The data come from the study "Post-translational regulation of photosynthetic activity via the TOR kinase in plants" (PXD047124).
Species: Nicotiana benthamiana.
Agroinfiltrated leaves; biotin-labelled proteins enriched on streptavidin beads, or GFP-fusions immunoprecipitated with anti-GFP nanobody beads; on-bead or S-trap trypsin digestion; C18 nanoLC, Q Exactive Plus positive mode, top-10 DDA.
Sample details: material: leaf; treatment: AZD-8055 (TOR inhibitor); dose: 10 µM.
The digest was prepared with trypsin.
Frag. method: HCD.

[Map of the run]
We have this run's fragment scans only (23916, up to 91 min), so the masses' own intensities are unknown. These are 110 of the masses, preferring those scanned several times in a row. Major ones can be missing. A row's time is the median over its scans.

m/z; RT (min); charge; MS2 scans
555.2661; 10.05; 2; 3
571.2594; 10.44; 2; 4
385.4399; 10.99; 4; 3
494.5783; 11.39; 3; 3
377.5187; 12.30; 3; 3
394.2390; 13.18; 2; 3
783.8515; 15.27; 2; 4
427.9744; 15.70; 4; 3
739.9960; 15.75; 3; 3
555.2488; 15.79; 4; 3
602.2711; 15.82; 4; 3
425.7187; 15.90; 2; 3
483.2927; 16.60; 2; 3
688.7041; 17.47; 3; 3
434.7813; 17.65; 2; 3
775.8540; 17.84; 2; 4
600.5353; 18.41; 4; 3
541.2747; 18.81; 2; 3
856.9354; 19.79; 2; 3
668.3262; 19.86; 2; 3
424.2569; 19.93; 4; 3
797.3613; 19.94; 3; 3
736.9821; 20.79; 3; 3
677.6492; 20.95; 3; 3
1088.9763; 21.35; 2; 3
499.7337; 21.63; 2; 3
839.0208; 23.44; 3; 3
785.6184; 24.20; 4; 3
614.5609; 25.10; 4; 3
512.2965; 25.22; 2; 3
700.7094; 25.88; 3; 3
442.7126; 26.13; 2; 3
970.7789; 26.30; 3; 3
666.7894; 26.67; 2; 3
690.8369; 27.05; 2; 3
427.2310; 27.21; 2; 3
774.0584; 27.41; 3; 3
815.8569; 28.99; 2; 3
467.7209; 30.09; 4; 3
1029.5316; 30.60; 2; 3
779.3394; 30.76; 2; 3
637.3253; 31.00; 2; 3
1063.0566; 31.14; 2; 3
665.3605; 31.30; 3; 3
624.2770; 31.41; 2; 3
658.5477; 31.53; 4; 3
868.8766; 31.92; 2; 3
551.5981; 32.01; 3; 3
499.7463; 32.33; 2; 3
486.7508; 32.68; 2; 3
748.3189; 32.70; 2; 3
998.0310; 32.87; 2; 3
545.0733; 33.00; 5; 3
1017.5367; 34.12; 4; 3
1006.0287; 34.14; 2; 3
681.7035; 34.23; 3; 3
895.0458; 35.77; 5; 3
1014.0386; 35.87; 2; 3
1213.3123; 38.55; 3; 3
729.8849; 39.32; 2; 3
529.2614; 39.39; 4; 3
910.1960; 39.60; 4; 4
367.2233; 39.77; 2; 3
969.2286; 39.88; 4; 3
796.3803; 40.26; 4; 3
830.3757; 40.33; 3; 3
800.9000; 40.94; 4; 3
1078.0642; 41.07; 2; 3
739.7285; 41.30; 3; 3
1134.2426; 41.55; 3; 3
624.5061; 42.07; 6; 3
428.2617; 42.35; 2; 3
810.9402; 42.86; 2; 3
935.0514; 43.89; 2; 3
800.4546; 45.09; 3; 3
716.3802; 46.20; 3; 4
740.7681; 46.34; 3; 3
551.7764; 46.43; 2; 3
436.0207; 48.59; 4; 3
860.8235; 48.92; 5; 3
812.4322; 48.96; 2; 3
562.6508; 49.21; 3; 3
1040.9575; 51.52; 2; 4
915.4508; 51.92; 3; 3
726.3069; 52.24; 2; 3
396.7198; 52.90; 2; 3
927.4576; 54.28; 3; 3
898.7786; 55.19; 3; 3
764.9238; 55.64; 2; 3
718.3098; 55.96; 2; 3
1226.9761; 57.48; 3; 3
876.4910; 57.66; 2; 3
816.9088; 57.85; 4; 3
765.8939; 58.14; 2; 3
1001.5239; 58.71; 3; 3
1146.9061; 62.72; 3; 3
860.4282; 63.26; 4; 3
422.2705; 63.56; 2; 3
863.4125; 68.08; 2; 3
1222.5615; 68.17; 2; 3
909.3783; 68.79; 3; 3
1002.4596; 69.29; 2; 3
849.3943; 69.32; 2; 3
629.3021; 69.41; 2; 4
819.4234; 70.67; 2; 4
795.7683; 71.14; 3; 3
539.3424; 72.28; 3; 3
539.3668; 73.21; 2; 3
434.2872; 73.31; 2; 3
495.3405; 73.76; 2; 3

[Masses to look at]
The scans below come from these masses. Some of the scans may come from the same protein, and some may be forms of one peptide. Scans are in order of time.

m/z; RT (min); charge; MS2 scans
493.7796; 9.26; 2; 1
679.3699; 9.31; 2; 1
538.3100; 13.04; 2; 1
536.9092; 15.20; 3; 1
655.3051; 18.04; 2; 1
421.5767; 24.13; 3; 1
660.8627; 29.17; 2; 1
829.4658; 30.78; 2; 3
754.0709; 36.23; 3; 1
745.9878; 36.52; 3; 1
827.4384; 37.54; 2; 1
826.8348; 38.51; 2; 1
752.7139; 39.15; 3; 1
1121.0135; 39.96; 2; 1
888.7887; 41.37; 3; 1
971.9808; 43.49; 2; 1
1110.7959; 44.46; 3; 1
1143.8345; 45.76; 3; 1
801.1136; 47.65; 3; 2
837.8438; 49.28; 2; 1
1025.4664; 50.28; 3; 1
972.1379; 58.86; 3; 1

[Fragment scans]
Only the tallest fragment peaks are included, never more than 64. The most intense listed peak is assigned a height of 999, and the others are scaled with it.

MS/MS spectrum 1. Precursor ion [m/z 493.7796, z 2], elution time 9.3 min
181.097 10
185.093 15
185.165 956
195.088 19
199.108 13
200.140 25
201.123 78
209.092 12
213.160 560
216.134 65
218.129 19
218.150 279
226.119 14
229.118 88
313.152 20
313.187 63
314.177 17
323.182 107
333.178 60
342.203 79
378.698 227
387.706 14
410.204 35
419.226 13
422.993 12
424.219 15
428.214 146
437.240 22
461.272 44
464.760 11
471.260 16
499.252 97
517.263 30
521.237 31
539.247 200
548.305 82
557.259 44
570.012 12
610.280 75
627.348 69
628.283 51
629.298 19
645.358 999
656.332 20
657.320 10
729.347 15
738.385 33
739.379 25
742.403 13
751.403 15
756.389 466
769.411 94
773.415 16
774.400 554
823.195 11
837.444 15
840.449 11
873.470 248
Proposed peptide: IVEPSKDAK, probability 0.99
From: Histone deacetylase HDT1-like (LOC104215953, A0A1U7VH13, Nicotiana sylvestris)
Fragment assignments: 645.36 [y6+], 185.17 [a2+], 213.16 [b2+], 774.40 [y7+], 756.39 [y7-H2O+], 218.15 [y2+], 873.47 [y8+], 378.70 [y7-H2O++], 428.21 [internal PSKD], 323.18 [y6++], 499.25 [internal PSKDA], 769.41 [b7+], 229.12 [internal VE], 548.31 [y5+], 342.20 [b3+], 201.12 [y2-NH3+], 627.35 [y6-H2O+], 216.13 [internal SK], 313.19 [internal PSK], 333.18 [y3+], 461.27 [y4+], 200.14 [y2-H2O+], 437.24 [y8++], 314.18 [y6-H2O++], 185.09 [internal PS], 751.40 [b7-H2O+], 387.71 [y7++], 840.45 [b8+]

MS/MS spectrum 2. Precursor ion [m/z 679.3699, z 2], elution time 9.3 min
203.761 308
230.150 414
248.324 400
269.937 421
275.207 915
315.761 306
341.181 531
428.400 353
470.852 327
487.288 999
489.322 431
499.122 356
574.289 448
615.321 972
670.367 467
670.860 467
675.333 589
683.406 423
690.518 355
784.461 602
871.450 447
Proposed peptide: ADSATKTPVPDKK, probability 0.90
From: a variant or close relative of Histone deacetylase HDT1-like (LOC104215953, A0A1U7VH13, Nicotiana sylvestris)
Fragment assignments: 487.29 [y4+], 275.21 [y2+], 784.46 [y7+], 675.33 [b7+], 341.18 [internal PDK], 670.86 [parent-NH3++], 670.37 [parent-H2O++], 574.29 [b6+], 871.45 [b9+], 683.41 [y6+], 230.15 [internal TK]

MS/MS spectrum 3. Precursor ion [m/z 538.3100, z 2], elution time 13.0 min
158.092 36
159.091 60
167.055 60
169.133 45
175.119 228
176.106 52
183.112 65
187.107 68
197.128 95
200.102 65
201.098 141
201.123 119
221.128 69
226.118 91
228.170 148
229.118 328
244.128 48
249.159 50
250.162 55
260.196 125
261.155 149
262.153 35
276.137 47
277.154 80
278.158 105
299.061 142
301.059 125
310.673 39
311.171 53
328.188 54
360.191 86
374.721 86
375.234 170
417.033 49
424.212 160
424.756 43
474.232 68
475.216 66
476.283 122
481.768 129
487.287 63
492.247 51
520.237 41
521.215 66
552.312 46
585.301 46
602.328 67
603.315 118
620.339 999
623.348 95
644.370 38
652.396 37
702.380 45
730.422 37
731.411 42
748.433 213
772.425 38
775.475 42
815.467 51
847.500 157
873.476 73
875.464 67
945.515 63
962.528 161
Proposed peptide: IDVKPVYNK, probability 0.99
From: Protein decapping 5 isoform X1 (LOC104230931, A0A1U7WQD6, Nicotiana sylvestris)
Fragment assignments: 620.34 [y5+], 229.12 [b2+], 748.43 [y6+], 962.53 [y8+], 847.50 [y7+], 261.16 [y2+], 228.17 [internal VK], 481.77 [y8++], 201.12 [a2+], 603.32 [y5-NH3+], 197.13 [internal PV], 374.72 [y6++], 360.19 [internal PVY], 474.23 [internal PVYN], 328.19 [b3+], 815.47 [b7+], 244.13 [y2-NH3+], 169.13 [internal PV-CO], 731.41 [y6-NH3+], 310.67 [y5++], 652.40 [b6+]

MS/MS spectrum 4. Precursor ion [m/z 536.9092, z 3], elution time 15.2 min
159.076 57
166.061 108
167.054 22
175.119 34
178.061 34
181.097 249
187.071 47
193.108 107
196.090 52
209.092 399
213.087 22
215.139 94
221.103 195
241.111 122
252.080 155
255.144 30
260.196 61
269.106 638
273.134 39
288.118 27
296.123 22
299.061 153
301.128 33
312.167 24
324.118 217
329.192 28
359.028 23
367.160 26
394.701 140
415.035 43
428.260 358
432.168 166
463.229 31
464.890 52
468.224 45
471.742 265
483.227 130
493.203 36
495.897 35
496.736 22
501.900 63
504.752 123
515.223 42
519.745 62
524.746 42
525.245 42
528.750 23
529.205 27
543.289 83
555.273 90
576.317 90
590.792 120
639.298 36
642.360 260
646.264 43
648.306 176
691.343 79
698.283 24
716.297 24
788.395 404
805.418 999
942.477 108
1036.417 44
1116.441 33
Proposed peptide: unassigned

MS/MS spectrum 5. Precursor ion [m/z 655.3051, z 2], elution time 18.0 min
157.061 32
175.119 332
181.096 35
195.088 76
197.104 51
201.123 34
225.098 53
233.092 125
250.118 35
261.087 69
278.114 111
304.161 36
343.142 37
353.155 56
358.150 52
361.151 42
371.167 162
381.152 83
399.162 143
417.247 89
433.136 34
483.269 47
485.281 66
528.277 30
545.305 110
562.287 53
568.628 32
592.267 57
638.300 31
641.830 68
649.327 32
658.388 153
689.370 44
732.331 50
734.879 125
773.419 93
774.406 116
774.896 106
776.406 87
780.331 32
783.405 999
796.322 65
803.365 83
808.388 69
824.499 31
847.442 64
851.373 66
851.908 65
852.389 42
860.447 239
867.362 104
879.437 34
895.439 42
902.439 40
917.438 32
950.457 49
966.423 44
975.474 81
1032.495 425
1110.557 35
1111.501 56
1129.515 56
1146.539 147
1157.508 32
Proposed peptide: YNGDSDLQLER, probability 0.99
From: a variant or close relative of Tubulin beta chain (LOC104210380, A0A1U7UXV3, Nicotiana sylvestris)
Fragment assignments: 1032.50 [y9+], 175.12 [y1+], 860.45 [y7+], 658.39 [y5+], 1146.54 [y10+], 278.11 [b2+], 545.31 [y4+], 773.42 [y6+], 417.25 [y3+], 975.47 [y8+], 261.09 [b2-NH3+], 1129.52 [y10-NH3+], 304.16 [y2+], 250.12 [a2+], 433.14 [b4-NH3+], 528.28 [y4-NH3+]

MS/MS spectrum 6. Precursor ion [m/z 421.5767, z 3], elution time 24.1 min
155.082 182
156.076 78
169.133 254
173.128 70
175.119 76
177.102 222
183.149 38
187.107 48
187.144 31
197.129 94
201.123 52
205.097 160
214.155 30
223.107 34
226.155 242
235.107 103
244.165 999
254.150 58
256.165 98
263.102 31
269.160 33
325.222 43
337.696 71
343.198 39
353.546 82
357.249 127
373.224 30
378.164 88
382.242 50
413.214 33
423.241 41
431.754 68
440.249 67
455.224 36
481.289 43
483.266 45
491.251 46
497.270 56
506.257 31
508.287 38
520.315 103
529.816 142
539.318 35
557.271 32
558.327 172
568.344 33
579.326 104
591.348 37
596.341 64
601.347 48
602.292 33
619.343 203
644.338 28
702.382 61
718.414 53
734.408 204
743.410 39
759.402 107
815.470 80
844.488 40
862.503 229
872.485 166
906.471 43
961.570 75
Proposed peptide: FGPVKDVYLPK, probability 0.99
From: Serine/arginine-rich SC35-like splicing factor SCL28 isoform X1 (LOC104239339, A0A1U7XZ56, Nicotiana sylvestris)
Fragment assignments: 244.17 [y2+], 169.13 [internal PV-CO], 226.16 [y2-H2O+], 862.50 [y7+], 177.10 [a2+], 734.41 [y6+], 155.08 [internal GP], 558.33 [y10++], 205.10 [b2+], 529.82 [y9++], 357.25 [y3+], 520.32 [y4+], 197.13 [internal PV], 378.16 [internal DVY], 353.55 [y9+++], 961.57 [y8+], 431.75 [y7++], 440.25 [internal PVKD], 702.38 [internal PVKDVY], 254.15 [internal GPV], 382.24 [internal GPVK], 491.25 [internal DVYL], 906.47 [b8+], 325.22 [internal PVK], 481.29 [y8++], 423.24 [y7-NH3++], 844.49 [y7-H2O+], 743.41 [b7+], 343.20 [internal VKD], 539.32 [internal PVKDV], 506.26 [internal KDVY], 644.34 [b6+]

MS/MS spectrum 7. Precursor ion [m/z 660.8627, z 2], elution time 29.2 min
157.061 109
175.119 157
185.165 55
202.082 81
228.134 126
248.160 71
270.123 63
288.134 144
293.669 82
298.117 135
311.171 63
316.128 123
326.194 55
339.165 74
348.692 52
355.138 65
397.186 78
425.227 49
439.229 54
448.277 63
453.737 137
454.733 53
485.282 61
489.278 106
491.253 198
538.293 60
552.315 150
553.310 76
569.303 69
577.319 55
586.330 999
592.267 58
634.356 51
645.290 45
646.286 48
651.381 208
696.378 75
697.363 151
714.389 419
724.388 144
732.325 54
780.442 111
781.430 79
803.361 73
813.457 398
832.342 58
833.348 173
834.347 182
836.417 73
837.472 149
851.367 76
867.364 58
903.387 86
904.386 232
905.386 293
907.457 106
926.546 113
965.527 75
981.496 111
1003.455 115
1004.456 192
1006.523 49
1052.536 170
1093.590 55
Proposed peptide: LNQQLFESITK, probability 0.90
From: Transcription elongation factor spt6 (LOC104249461, A0A1U7YJD0, Nicotiana sylvestris)
Fragment assignments: 837.47 [y7+], 724.39 [y6+], 228.13 [b2+], 965.53 [y8+], 339.17 [b3-NH3+], 248.16 [y2+], 448.28 [y4+], 538.29 [y9-H2O++], 577.32 [y5+], 1093.59 [y9+]

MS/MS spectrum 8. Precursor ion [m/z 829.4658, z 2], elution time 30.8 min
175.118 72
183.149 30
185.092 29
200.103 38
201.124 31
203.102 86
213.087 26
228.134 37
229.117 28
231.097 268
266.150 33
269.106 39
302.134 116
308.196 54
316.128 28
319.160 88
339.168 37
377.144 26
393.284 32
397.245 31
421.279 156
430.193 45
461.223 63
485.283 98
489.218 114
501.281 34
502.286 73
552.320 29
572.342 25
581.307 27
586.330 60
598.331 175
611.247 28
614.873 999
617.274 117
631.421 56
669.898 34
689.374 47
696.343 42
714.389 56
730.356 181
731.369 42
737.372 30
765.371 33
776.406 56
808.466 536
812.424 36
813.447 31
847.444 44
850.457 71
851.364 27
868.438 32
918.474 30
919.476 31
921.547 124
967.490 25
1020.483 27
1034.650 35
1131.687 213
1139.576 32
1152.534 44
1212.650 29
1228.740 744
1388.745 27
Proposed peptide: TEAQPPILPLPPQTR, probability 0.99
From: Protein decapping 5 isoform X1 (LOC104230931, A0A1U7WQD6, Nicotiana sylvestris)
Fragment assignments: 614.87 [y11++], 1228.74 [y11+], 808.47 [y7+], 231.10 [b2+], 1131.69 [y10+], 598.33 [y5+], 421.28 [internal PPIL], 921.55 [y8+], 302.13 [b3+], 203.10 [a2+], 175.12 [y1+], 850.46 [b8+], 631.42 [internal PPILPL], 308.20 [internal PPI], 430.19 [b4+], 200.10 [internal AQ], 501.28 [y4+], 669.90 [y12-H2O++], 581.31 [y5-NH3+], 213.09 [b2-H2O+]

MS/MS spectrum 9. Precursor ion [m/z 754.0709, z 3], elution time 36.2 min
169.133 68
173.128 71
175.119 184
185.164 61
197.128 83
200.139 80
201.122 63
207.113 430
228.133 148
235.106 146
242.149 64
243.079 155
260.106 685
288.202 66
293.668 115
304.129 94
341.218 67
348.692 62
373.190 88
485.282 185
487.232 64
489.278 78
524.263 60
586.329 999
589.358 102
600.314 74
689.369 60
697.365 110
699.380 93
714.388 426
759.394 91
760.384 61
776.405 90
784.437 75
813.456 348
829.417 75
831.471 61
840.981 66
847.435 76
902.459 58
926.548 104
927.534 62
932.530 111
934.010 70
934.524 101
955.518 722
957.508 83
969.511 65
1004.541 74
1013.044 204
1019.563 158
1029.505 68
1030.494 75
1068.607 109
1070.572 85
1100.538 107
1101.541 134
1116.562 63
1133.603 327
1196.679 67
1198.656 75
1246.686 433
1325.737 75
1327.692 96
Proposed peptide: SFSAGEIEIEKIPVNEVEIR as its M+1 isotope, probability 0.99
From: Autophagy-related protein 18h (LOC107824875, A0AC58TBJ5, Nicotiana tabacum)
Fragment assignments: 955.52 [y8+], 207.11 [a2+], 1013.04 [y18++], 175.12 [y1+], 235.11 [b2+], 1068.61 [y9+], 304.13 [b3-H2O+], 759.39 [y6+], 1325.74 [y11+], 784.44 [y13++], 1004.54 [y18-NH3++], 934.01 [y16++], 840.98 [y14++], 288.20 [y2+]

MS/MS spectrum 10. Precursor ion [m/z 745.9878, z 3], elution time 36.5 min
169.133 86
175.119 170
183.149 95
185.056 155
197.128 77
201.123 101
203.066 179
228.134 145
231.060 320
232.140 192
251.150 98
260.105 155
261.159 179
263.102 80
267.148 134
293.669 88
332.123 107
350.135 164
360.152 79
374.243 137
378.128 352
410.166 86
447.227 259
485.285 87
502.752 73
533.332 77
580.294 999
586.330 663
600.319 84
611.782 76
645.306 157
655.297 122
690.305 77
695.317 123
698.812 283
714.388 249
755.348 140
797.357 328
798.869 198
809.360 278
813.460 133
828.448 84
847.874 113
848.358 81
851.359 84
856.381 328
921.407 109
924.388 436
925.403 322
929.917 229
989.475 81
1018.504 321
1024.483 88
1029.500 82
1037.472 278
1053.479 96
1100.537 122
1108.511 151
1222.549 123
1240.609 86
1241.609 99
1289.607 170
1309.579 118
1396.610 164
Proposed peptide: DDFFDSLSSNALDNDPNHGR, probability 0.99
From: Protein decapping 5 isoform X1 (LOC104230931, A0A1U7WQD6, Nicotiana sylvestris)
Fragment assignments: 580.29 [y5+], 924.39 [y8+], 378.13 [b3+], 856.38 [y16++], 231.06 [b2+], 698.81 [y13++], 1037.47 [y9+], 809.36 [y7+], 929.92 [y17++], 798.87 [y15++], 232.14 [y2+], 203.07 [a2+], 175.12 [y1+], 350.14 [a3+], 1396.61 [y13+], 1108.51 [y10+], 755.35 [y14++], 695.32 [y6+], 1222.55 [y11+], 655.30 [y12++], 1309.58 [y12+], 847.87 [y16-NH3++], 921.41 [y17-NH3++], 201.12 [internal SL], 263.10 [internal DF], 360.15 [internal SSNA], 690.31 [y13-NH3++], 611.78 [y11++]

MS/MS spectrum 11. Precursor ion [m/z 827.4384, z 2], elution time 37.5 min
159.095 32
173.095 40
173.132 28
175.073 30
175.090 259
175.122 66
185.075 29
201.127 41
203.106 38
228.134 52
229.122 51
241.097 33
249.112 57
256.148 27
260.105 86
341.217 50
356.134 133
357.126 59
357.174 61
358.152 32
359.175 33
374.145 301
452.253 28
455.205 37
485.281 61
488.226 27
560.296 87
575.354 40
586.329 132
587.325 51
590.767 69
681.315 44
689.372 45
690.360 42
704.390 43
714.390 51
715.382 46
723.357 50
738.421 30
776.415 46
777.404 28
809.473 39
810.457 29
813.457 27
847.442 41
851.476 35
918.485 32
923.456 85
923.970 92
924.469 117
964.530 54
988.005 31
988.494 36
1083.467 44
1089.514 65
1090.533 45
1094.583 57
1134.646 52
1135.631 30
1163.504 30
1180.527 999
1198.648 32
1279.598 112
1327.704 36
Proposed peptide: LDQYGILKYPLTTE, probability 0.80 / none of these, probability 0.20
From: Large ribosomal subunit protein uL23 (RPL23A, Q07761, Nicotiana tabacum), if the peptide is right
Fragment assignments: 560.30 [y5+], 357.17 [b3+], 1094.58 [b9+], 249.11 [y2+], 964.53 [y8+], 1134.65 [y10+], 587.33 [b10-H2O++], 229.12 [b2+], 723.36 [y6+], 704.39 [y12-H2O++], 201.13 [a2+]

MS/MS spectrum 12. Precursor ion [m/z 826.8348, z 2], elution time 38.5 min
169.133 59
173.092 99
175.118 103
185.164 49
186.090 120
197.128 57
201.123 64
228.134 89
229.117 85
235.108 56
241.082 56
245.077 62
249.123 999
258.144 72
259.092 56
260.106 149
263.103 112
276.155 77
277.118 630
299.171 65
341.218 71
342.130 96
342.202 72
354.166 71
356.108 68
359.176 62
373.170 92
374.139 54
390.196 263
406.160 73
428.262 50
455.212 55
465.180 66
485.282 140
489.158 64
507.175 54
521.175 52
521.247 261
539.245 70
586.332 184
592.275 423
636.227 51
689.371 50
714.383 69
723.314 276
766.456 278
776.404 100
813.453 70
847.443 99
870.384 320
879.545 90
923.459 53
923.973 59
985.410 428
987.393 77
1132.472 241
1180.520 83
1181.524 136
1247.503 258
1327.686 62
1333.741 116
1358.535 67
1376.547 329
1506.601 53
Proposed peptide: FEEDFDFMAMNEK, probability 0.99
From: Protein decapping 5 isoform X1 (LOC104230931, A0A1U7WQD6, Nicotiana sylvestris)
Fragment assignments: 249.12 [a2+], 277.12 [b2+], 985.41 [y8+], 592.28 [y5+], 1376.55 [y11+], 870.38 [y7+], 723.31 [y6+], 390.20 [y3+], 1247.50 [y10+], 1132.47 [y9+], 263.10 [internal DF], 373.17 [y3-NH3+], 276.16 [y2+], 406.16 [b3+], 258.14 [y2-H2O+], 1358.54 [y11-H2O+], 465.18 [internal DFMA], 245.08 [internal ED], 259.09 [internal EE], 241.08 [internal EE-H2O], 235.11 [internal DF-CO], 507.18 [internal EDFD]

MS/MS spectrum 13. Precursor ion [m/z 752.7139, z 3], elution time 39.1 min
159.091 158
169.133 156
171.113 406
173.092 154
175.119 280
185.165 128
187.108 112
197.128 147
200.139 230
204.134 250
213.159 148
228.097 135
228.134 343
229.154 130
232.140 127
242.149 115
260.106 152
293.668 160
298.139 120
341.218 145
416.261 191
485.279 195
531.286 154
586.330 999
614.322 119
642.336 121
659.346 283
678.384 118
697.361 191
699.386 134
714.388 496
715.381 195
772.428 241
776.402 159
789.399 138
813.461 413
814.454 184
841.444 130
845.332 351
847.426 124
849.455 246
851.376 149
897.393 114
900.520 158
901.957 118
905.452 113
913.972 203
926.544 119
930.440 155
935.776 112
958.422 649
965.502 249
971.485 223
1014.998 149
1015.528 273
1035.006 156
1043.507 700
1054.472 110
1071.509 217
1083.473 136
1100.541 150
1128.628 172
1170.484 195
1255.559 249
Proposed peptide: GLGSDENNNNLLDKLQDAIGR, probability 0.99
From: DENN domain and WD repeat-containing protein SCD1 isoform X1 (LOC107811481, A0A1S4BSM9, Nicotiana tabacum)
Fragment assignments: 1043.51 [y19++], 171.11 [b2+], 228.13 [b3+], 659.35 [y6+], 175.12 [y1+], 849.46 [y15++], 772.43 [y7+], 200.14 [a3+], 971.49 [y17++], 913.97 [y16++], 416.26 [y4+], 1128.63 [y10+], 900.52 [y8+], 1035.01 [y19-NH3++], 531.29 [y5+], 1015.00 [y18++], 341.22 [internal NLL], 232.14 [y2+], 678.38 [y12++], 242.15 [internal AIG], 905.45 [y16-NH3++]

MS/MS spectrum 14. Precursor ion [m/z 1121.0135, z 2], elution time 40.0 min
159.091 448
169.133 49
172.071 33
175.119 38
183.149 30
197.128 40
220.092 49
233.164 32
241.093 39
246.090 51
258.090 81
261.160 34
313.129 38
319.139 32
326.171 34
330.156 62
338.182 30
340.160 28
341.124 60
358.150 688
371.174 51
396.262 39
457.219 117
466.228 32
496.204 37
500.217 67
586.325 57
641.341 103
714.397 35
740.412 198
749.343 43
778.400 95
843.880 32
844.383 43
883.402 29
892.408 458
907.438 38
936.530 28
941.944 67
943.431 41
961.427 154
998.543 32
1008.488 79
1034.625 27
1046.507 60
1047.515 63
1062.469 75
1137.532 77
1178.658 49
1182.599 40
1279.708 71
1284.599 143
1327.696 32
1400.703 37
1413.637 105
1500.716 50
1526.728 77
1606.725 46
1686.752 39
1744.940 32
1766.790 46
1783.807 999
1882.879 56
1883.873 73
Proposed peptide: none found

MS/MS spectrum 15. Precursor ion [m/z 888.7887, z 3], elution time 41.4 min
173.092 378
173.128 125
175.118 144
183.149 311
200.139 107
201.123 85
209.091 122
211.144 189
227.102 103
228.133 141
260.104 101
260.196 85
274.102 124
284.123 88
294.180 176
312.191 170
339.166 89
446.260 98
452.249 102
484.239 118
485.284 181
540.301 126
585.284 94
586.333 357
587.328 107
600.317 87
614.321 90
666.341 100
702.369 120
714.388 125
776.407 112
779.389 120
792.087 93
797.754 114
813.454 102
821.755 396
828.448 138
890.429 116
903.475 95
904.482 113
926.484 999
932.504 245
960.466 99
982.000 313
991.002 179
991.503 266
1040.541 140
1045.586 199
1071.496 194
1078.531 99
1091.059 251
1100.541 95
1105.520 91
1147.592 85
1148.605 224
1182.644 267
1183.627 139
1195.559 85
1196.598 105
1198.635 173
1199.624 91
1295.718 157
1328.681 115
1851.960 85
Proposed peptide: SGEPLTVQ[Deamidated]PGDGMVLHLSQASLGELK, probability 0.90
From: Histone deacetylase HDT1-like (LOC104215953, A0A1U7VH13, Nicotiana sylvestris)
Fragment assignments: 926.48 [y18++], 982.00 [y19-H2O++], 1182.64 [y11+], 991.50 [y19++ iso1], 1091.06 [y21++], 932.50 [y9+], 1045.59 [y10+], 991.00 [y19++], 294.18 [internal PLT-H2O], 312.19 [internal PLT], 1295.72 [y12+], 1040.54 [y20++], 828.45 [y8-NH3+], 540.30 [internal PLTVQ[Deamidated]], 274.10 [b3+], 484.24 [b5+], 797.75 [y23+++], 666.34 [b7-H2O+], 446.26 [y4+], 585.28 [b6+], 284.12 [internal GEP], 1147.59 [y22++], 1851.96 [y18+], 260.20 [y2+]

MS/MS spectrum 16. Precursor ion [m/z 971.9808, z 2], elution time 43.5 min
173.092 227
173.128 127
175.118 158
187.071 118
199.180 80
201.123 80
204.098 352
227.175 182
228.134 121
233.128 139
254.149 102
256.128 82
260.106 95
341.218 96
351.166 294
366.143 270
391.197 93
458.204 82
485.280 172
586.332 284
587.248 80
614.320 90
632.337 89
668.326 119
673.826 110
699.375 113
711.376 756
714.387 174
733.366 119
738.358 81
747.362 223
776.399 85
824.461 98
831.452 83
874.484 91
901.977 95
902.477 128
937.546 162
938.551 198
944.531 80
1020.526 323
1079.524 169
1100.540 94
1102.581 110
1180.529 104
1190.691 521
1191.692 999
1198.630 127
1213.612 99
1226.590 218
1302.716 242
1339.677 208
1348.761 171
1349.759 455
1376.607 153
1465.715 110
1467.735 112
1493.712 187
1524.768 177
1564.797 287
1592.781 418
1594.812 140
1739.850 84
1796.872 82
Proposed peptide: TGPYGQIFRPDNFVFGQ, probability 0.99
From: a variant or close relative of Tubulin beta chain (LOC104210380, A0A1U7UXV3, Nicotiana sylvestris)
Fragment assignments: 1592.78 [b14+], 204.10 [y2+], 1020.53 [b9+], 351.17 [y3+], 1564.80 [a14+], 747.36 [b13++], 1226.59 [y10+], 1339.68 [y11+], 1493.71 [b13+], 1524.77 [y13+], 1079.52 [y9+], 228.13 [a3+], 187.07 [y2-NH3+], 1467.74 [y12+], 1465.72 [a13+], 673.83 [b12++], 1100.54 [b10-NH3+], 1739.85 [b15+], 1796.87 [b16+], 256.13 [b3+], 458.20 [b5-H2O+], 738.36 [b13-H2O++], 587.25 [b6-NH3+]

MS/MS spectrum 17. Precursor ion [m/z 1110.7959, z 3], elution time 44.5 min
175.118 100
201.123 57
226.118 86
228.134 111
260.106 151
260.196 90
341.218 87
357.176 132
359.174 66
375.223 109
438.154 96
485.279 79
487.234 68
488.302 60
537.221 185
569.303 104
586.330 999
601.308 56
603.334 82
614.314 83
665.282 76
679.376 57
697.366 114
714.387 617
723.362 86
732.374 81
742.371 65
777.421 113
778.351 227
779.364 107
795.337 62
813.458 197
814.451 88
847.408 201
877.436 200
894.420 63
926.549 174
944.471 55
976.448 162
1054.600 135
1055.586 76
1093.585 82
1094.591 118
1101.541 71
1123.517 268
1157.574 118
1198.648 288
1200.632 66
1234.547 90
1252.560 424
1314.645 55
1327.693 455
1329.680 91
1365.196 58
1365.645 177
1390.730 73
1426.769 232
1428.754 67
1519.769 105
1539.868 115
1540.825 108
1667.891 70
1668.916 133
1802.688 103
Proposed peptide: LNEVNGLDEEDDGDGDDYIEFEDEDIDKI, probability 0.90
From: Eukaryotic translation initiation factor 4C (LOC104222948, A0A1U7WD58, Nicotiana sylvestris)
Fragment assignments: 1252.56 [y10+], 1123.52 [y9+], 847.41 [y7+], 1365.65 [y11+], 976.45 [y8+], 357.18 [b3+], 228.13 [b2+], 375.22 [y3+], 1802.69 [b17+], 260.20 [y2+], 1234.55 [y10-H2O+], 723.36 [b7-NH3+], 603.33 [y5+], 732.37 [y6+], 488.30 [y4+]

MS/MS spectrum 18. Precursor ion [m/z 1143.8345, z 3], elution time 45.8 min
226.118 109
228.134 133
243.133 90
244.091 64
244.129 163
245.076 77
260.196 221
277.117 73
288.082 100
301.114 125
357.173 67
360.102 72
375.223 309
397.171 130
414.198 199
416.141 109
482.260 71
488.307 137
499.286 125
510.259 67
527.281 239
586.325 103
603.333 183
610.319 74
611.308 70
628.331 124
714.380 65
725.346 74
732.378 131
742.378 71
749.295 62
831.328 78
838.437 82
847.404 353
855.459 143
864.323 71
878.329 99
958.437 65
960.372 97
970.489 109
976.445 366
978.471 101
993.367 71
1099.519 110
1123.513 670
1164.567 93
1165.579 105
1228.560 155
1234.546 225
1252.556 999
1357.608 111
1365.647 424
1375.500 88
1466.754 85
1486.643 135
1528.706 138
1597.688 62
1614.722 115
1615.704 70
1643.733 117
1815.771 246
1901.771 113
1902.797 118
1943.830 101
Proposed peptide: LNEGITGGLDEEEEGAGDDYIEFEDEDIDKI, probability 0.99
From: a variant or close relative of Eukaryotic translation initiation factor 4C (LOC104222948, A0A1U7WD58, Nicotiana sylvestris)
Fragment assignments: 1252.56 [y10+], 1123.51 [y9+], 1365.65 [y11+], 976.45 [y8+], 847.40 [y7+], 375.22 [y3+], 1815.77 [y15+], 527.28 [b5+], 1234.55 [y10-H2O+], 260.20 [y2+], 414.20 [b4+], 603.33 [y5+], 244.13 [internal DK], 1228.56 [b12+], 855.46 [b9+], 1528.71 [y12+], 488.31 [y4+], 1486.64 [b14+], 228.13 [b2+], 732.38 [y6+], 397.17 [b4-NH3+], 301.11 [internal NEG], 499.29 [a5+], 628.33 [b6+], 1643.73 [y13+], 1614.72 [b16+], 1901.77 [b19+], 1357.61 [b13+], 1099.52 [b11+], 970.49 [b10+], 1943.83 [y17+], 288.08 [internal GDD], 243.13 [internal IE], 838.44 [b9-NH3+], 245.08 [internal DE], 725.35 [b8-NH3+], 610.32 [b6-H2O+], 277.12 [internal EF], 360.10 [internal DED], 742.38 [b8+], 611.31 [b6-NH3+], 357.17 [b3+], 510.26 [b5-NH3+], 958.44 [y8-H2O+], 714.38 [a8+], 244.09 [internal NE], 1597.69 [b16-NH3+]

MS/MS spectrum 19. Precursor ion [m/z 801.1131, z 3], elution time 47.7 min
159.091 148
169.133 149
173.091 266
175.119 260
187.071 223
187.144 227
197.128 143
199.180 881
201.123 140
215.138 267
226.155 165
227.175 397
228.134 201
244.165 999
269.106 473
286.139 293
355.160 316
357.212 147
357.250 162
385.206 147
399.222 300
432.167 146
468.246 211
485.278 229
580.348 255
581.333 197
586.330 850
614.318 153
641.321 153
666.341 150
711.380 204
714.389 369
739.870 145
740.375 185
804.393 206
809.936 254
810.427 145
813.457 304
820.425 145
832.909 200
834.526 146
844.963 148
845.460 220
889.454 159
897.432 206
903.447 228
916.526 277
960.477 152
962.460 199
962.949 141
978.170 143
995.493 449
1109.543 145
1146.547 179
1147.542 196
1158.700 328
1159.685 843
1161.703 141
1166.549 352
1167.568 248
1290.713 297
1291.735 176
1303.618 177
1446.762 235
Proposed peptide: no reliable match

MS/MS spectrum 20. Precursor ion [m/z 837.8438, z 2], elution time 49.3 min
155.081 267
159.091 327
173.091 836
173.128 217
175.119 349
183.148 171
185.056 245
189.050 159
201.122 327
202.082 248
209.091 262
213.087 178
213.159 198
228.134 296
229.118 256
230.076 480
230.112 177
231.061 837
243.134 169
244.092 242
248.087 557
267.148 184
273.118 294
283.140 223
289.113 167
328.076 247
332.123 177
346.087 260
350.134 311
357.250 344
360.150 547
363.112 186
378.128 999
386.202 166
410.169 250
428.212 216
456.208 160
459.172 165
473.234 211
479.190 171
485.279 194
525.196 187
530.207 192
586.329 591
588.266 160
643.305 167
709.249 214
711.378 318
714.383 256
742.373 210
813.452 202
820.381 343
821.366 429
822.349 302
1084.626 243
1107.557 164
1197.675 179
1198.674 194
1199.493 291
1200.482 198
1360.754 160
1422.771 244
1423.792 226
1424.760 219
Against scan 10, this peptide measures about 561.27 Da lighter. Recurring here: scan 10's b2+ and b3+. Shifted by that mass: that scan's y7+ to 248.09 (y2+ here), y8+ to 363.11 (y3+ here).
Proposed peptide: DDFFDSLSSNALDND, probability 0.85 / none of these, probability 0.15
From: Protein decapping 5 isoform X1 (LOC104230931, A0A1U7WQD6, Nicotiana sylvestris)
Fragment assignments: 378.13 [b3+], 231.06 [b2+], 248.09 [y2+], 360.15 [internal SSNA], 230.08 [y2-H2O+], 350.13 [a3+], 273.12 [internal SNA], 346.09 [y3-NH3+], 410.17 [internal DFF], 709.25 [b6-H2O+], 530.21 [y5-NH3+], 525.20 [b4+], 363.11 [y3+], 289.11 [internal SSN], 386.20 [internal SNAL], 459.17 [y4-NH3+]

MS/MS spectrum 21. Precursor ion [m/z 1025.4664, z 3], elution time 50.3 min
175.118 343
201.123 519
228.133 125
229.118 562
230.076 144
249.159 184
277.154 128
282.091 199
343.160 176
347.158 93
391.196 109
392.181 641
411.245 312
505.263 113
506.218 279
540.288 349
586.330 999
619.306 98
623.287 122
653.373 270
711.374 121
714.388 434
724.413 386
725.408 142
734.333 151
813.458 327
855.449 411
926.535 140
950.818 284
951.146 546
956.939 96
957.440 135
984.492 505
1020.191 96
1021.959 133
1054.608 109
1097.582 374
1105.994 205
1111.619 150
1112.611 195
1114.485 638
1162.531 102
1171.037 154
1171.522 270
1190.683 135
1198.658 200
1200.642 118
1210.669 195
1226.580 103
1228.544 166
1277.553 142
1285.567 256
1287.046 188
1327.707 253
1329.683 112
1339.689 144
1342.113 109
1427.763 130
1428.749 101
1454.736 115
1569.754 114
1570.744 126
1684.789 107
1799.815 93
Proposed peptide: DIYLNDIGEENNDDDELLEMAIEHVR, probability 0.99
From: Transcription elongation factor spt6 (LOC104249461, A0A1U7YJD0, Nicotiana sylvestris)
Fragment assignments: 392.18 [b3+], 1114.49 [y19++], 229.12 [b2+], 201.12 [a2+], 984.49 [y8+], 855.45 [y7+], 724.41 [y6+], 1097.58 [y9+], 540.29 [y4+], 175.12 [y1+], 411.25 [y3+], 653.37 [y5+], 1285.57 [y22++], 1210.67 [y10+], 249.16 [internal IY-CO], 343.16 [internal LND], 1228.54 [y21++], 1171.04 [y20++], 734.33 [b6+], 230.08 [internal ND], 1339.69 [y11+], 957.44 [y16++ iso1], 277.15 [internal IY], 228.13 [internal LN], 1454.74 [y12+], 1569.75 [y13+], 505.26 [b4+], 391.20 [internal YLN], 1342.11 [y23++], 1684.79 [y14+], 1162.53 [b10+], 619.31 [b5+], 956.94 [y16++]

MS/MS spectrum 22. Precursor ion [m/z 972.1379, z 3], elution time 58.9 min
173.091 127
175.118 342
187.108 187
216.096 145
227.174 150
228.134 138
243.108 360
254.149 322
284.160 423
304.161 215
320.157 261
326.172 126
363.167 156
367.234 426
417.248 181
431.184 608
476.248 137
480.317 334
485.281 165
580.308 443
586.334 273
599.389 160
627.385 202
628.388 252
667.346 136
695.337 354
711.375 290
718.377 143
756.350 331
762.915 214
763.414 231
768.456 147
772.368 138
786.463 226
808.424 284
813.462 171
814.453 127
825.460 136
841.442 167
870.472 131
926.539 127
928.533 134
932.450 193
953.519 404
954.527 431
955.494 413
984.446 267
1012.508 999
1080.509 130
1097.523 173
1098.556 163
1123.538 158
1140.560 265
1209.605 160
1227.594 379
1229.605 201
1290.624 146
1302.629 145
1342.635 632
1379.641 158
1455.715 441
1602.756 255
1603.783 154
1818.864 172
Proposed peptide: STNQPLDPMISQFLDSQGFLDYLER, probability 0.99
From: DENN domain and WD repeat-containing protein SCD1 isoform X1 (LOC107811481, A0A1S4BSM9, Nicotiana tabacum)
Fragment assignments: 1012.51 [y8+], 1342.64 [y11+], 431.18 [b4+], 580.31 [y4+], 1455.72 [y12+], 955.49 [y7+], 1227.59 [y10+], 243.11 [internal NQ], 695.34 [y5+], 175.12 [y1+], 756.35 [b7+], 808.42 [y6+], 984.45 [b9+], 1140.56 [y9+], 1602.76 [y13+], 304.16 [y2+], 417.25 [y3+], 1097.52 [b10+], 1209.61 [y10-H2O+], 1123.54 [y9-NH3+], 363.17 [internal SQF], 216.10 [internal TN], 476.25 [internal ISQF], 667.35 [internal PLDPMI], 1080.51 [b10-NH3+], 326.17 [internal PLD]

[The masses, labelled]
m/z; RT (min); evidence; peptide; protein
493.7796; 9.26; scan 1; IVEPSKDAK; Histone deacetylase HDT1-like (A0A1U7VH13)
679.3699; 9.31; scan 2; ADSATKTPVPDKK; a variant or close relative of Histone deacetylase HDT1-like (A0A1U7VH13)
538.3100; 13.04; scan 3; IDVKPVYNK; Protein decapping 5 isoform X1 (A0A1U7WQD6)
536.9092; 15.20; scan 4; not assigned; -
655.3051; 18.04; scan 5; YNGDSDLQLER; a variant or close relative of Tubulin beta chain (A0A1U7UXV3)
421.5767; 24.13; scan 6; FGPVKDVYLPK; Serine/arginine-rich SC35-like splicing factor SCL28 isoform X1 (A0A1U7XZ56)
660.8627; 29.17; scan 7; LNQQLFESITK; Transcription elongation factor spt6 (A0A1U7YJD0)
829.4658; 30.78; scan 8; TEAQPPILPLPPQTR; Protein decapping 5 isoform X1 (A0A1U7WQD6)
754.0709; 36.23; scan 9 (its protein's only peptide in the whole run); SFSAGEIEIEKIPVNEVEIR as its M+1 isotope; Autophagy-related protein 18h (A0AC58TBJ5) (rests on one peptide)
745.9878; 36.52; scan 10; DDFFDSLSSNALDNDPNHGR; Protein decapping 5 isoform X1 (A0A1U7WQD6)
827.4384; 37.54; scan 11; LDQYGILKYPLTTE (uncertain); RPL23A, if the peptide is right
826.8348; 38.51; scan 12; FEEDFDFMAMNEK; Protein decapping 5 isoform X1 (A0A1U7WQD6)
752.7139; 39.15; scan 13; GLGSDENNNNLLDKLQDAIGR; DENN domain and WD repeat-containing protein SCD1 isoform X1 (A0A1S4BSM9)
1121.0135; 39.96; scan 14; not assigned; -
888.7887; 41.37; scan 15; SGEPLTVQ[Deamidated]PGDGMVLHLSQASLGELK; Histone deacetylase HDT1-like (A0A1U7VH13)
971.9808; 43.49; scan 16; TGPYGQIFRPDNFVFGQ; a variant or close relative of Tubulin beta chain (A0A1U7UXV3)
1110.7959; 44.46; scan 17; LNEVNGLDEEDDGDGDDYIEFEDEDIDKI; Eukaryotic translation initiation factor 4C (A0A1U7WD58)
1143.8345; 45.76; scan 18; LNEGITGGLDEEEEGAGDDYIEFEDEDIDKI; a variant or close relative of Eukaryotic translation initiation factor 4C (A0A1U7WD58)
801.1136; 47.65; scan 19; not assigned; -
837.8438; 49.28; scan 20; DDFFDSLSSNALDND; Protein decapping 5 isoform X1 (A0A1U7WQD6)
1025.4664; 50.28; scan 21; DIYLNDIGEENNDDDELLEMAIEHVR; Transcription elongation factor spt6 (A0A1U7YJD0)
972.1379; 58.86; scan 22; STNQPLDPMISQFLDSQGFLDYLER; DENN domain and WD repeat-containing protein SCD1 isoform X1 (A0A1S4BSM9)

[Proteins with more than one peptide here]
- Scans 1, 2 and 15: 3 peptides of Histone deacetylase HDT1-like (LOC104215953, A0A1U7VH13, Nicotiana sylvestris) or of its close relatives.
- Scans 3, 8, 10, 12 and 20: 5 peptides of Protein decapping 5 isoform X1 (LOC104230931, A0A1U7WQD6, Nicotiana sylvestris). These scans cover residues 407-421, 454-466 and 504-532 of its 612 residues.
- Scans 5 and 16: 2 peptides of Tubulin beta chain (LOC104210380, A0A1U7UXV3, Nicotiana sylvestris) or of its close relatives.
- Scans 7 and 21: 2 peptides of Transcription elongation factor spt6 (LOC104249461, A0A1U7YJD0, Nicotiana sylvestris). These scans cover residues 459-469 and 1050-1075 of its 1643 residues.
- Scans 13 and 22: 2 peptides of DENN domain and WD repeat-containing protein SCD1 isoform X1 (LOC107811481, A0A1S4BSM9, Nicotiana tabacum). These scans cover residues 409-454 of its 1215 residues.
- Scans 17 and 18: 2 peptides of Eukaryotic translation initiation factor 4C (LOC104222948, A0A1U7WD58, Nicotiana sylvestris) or of its close relatives.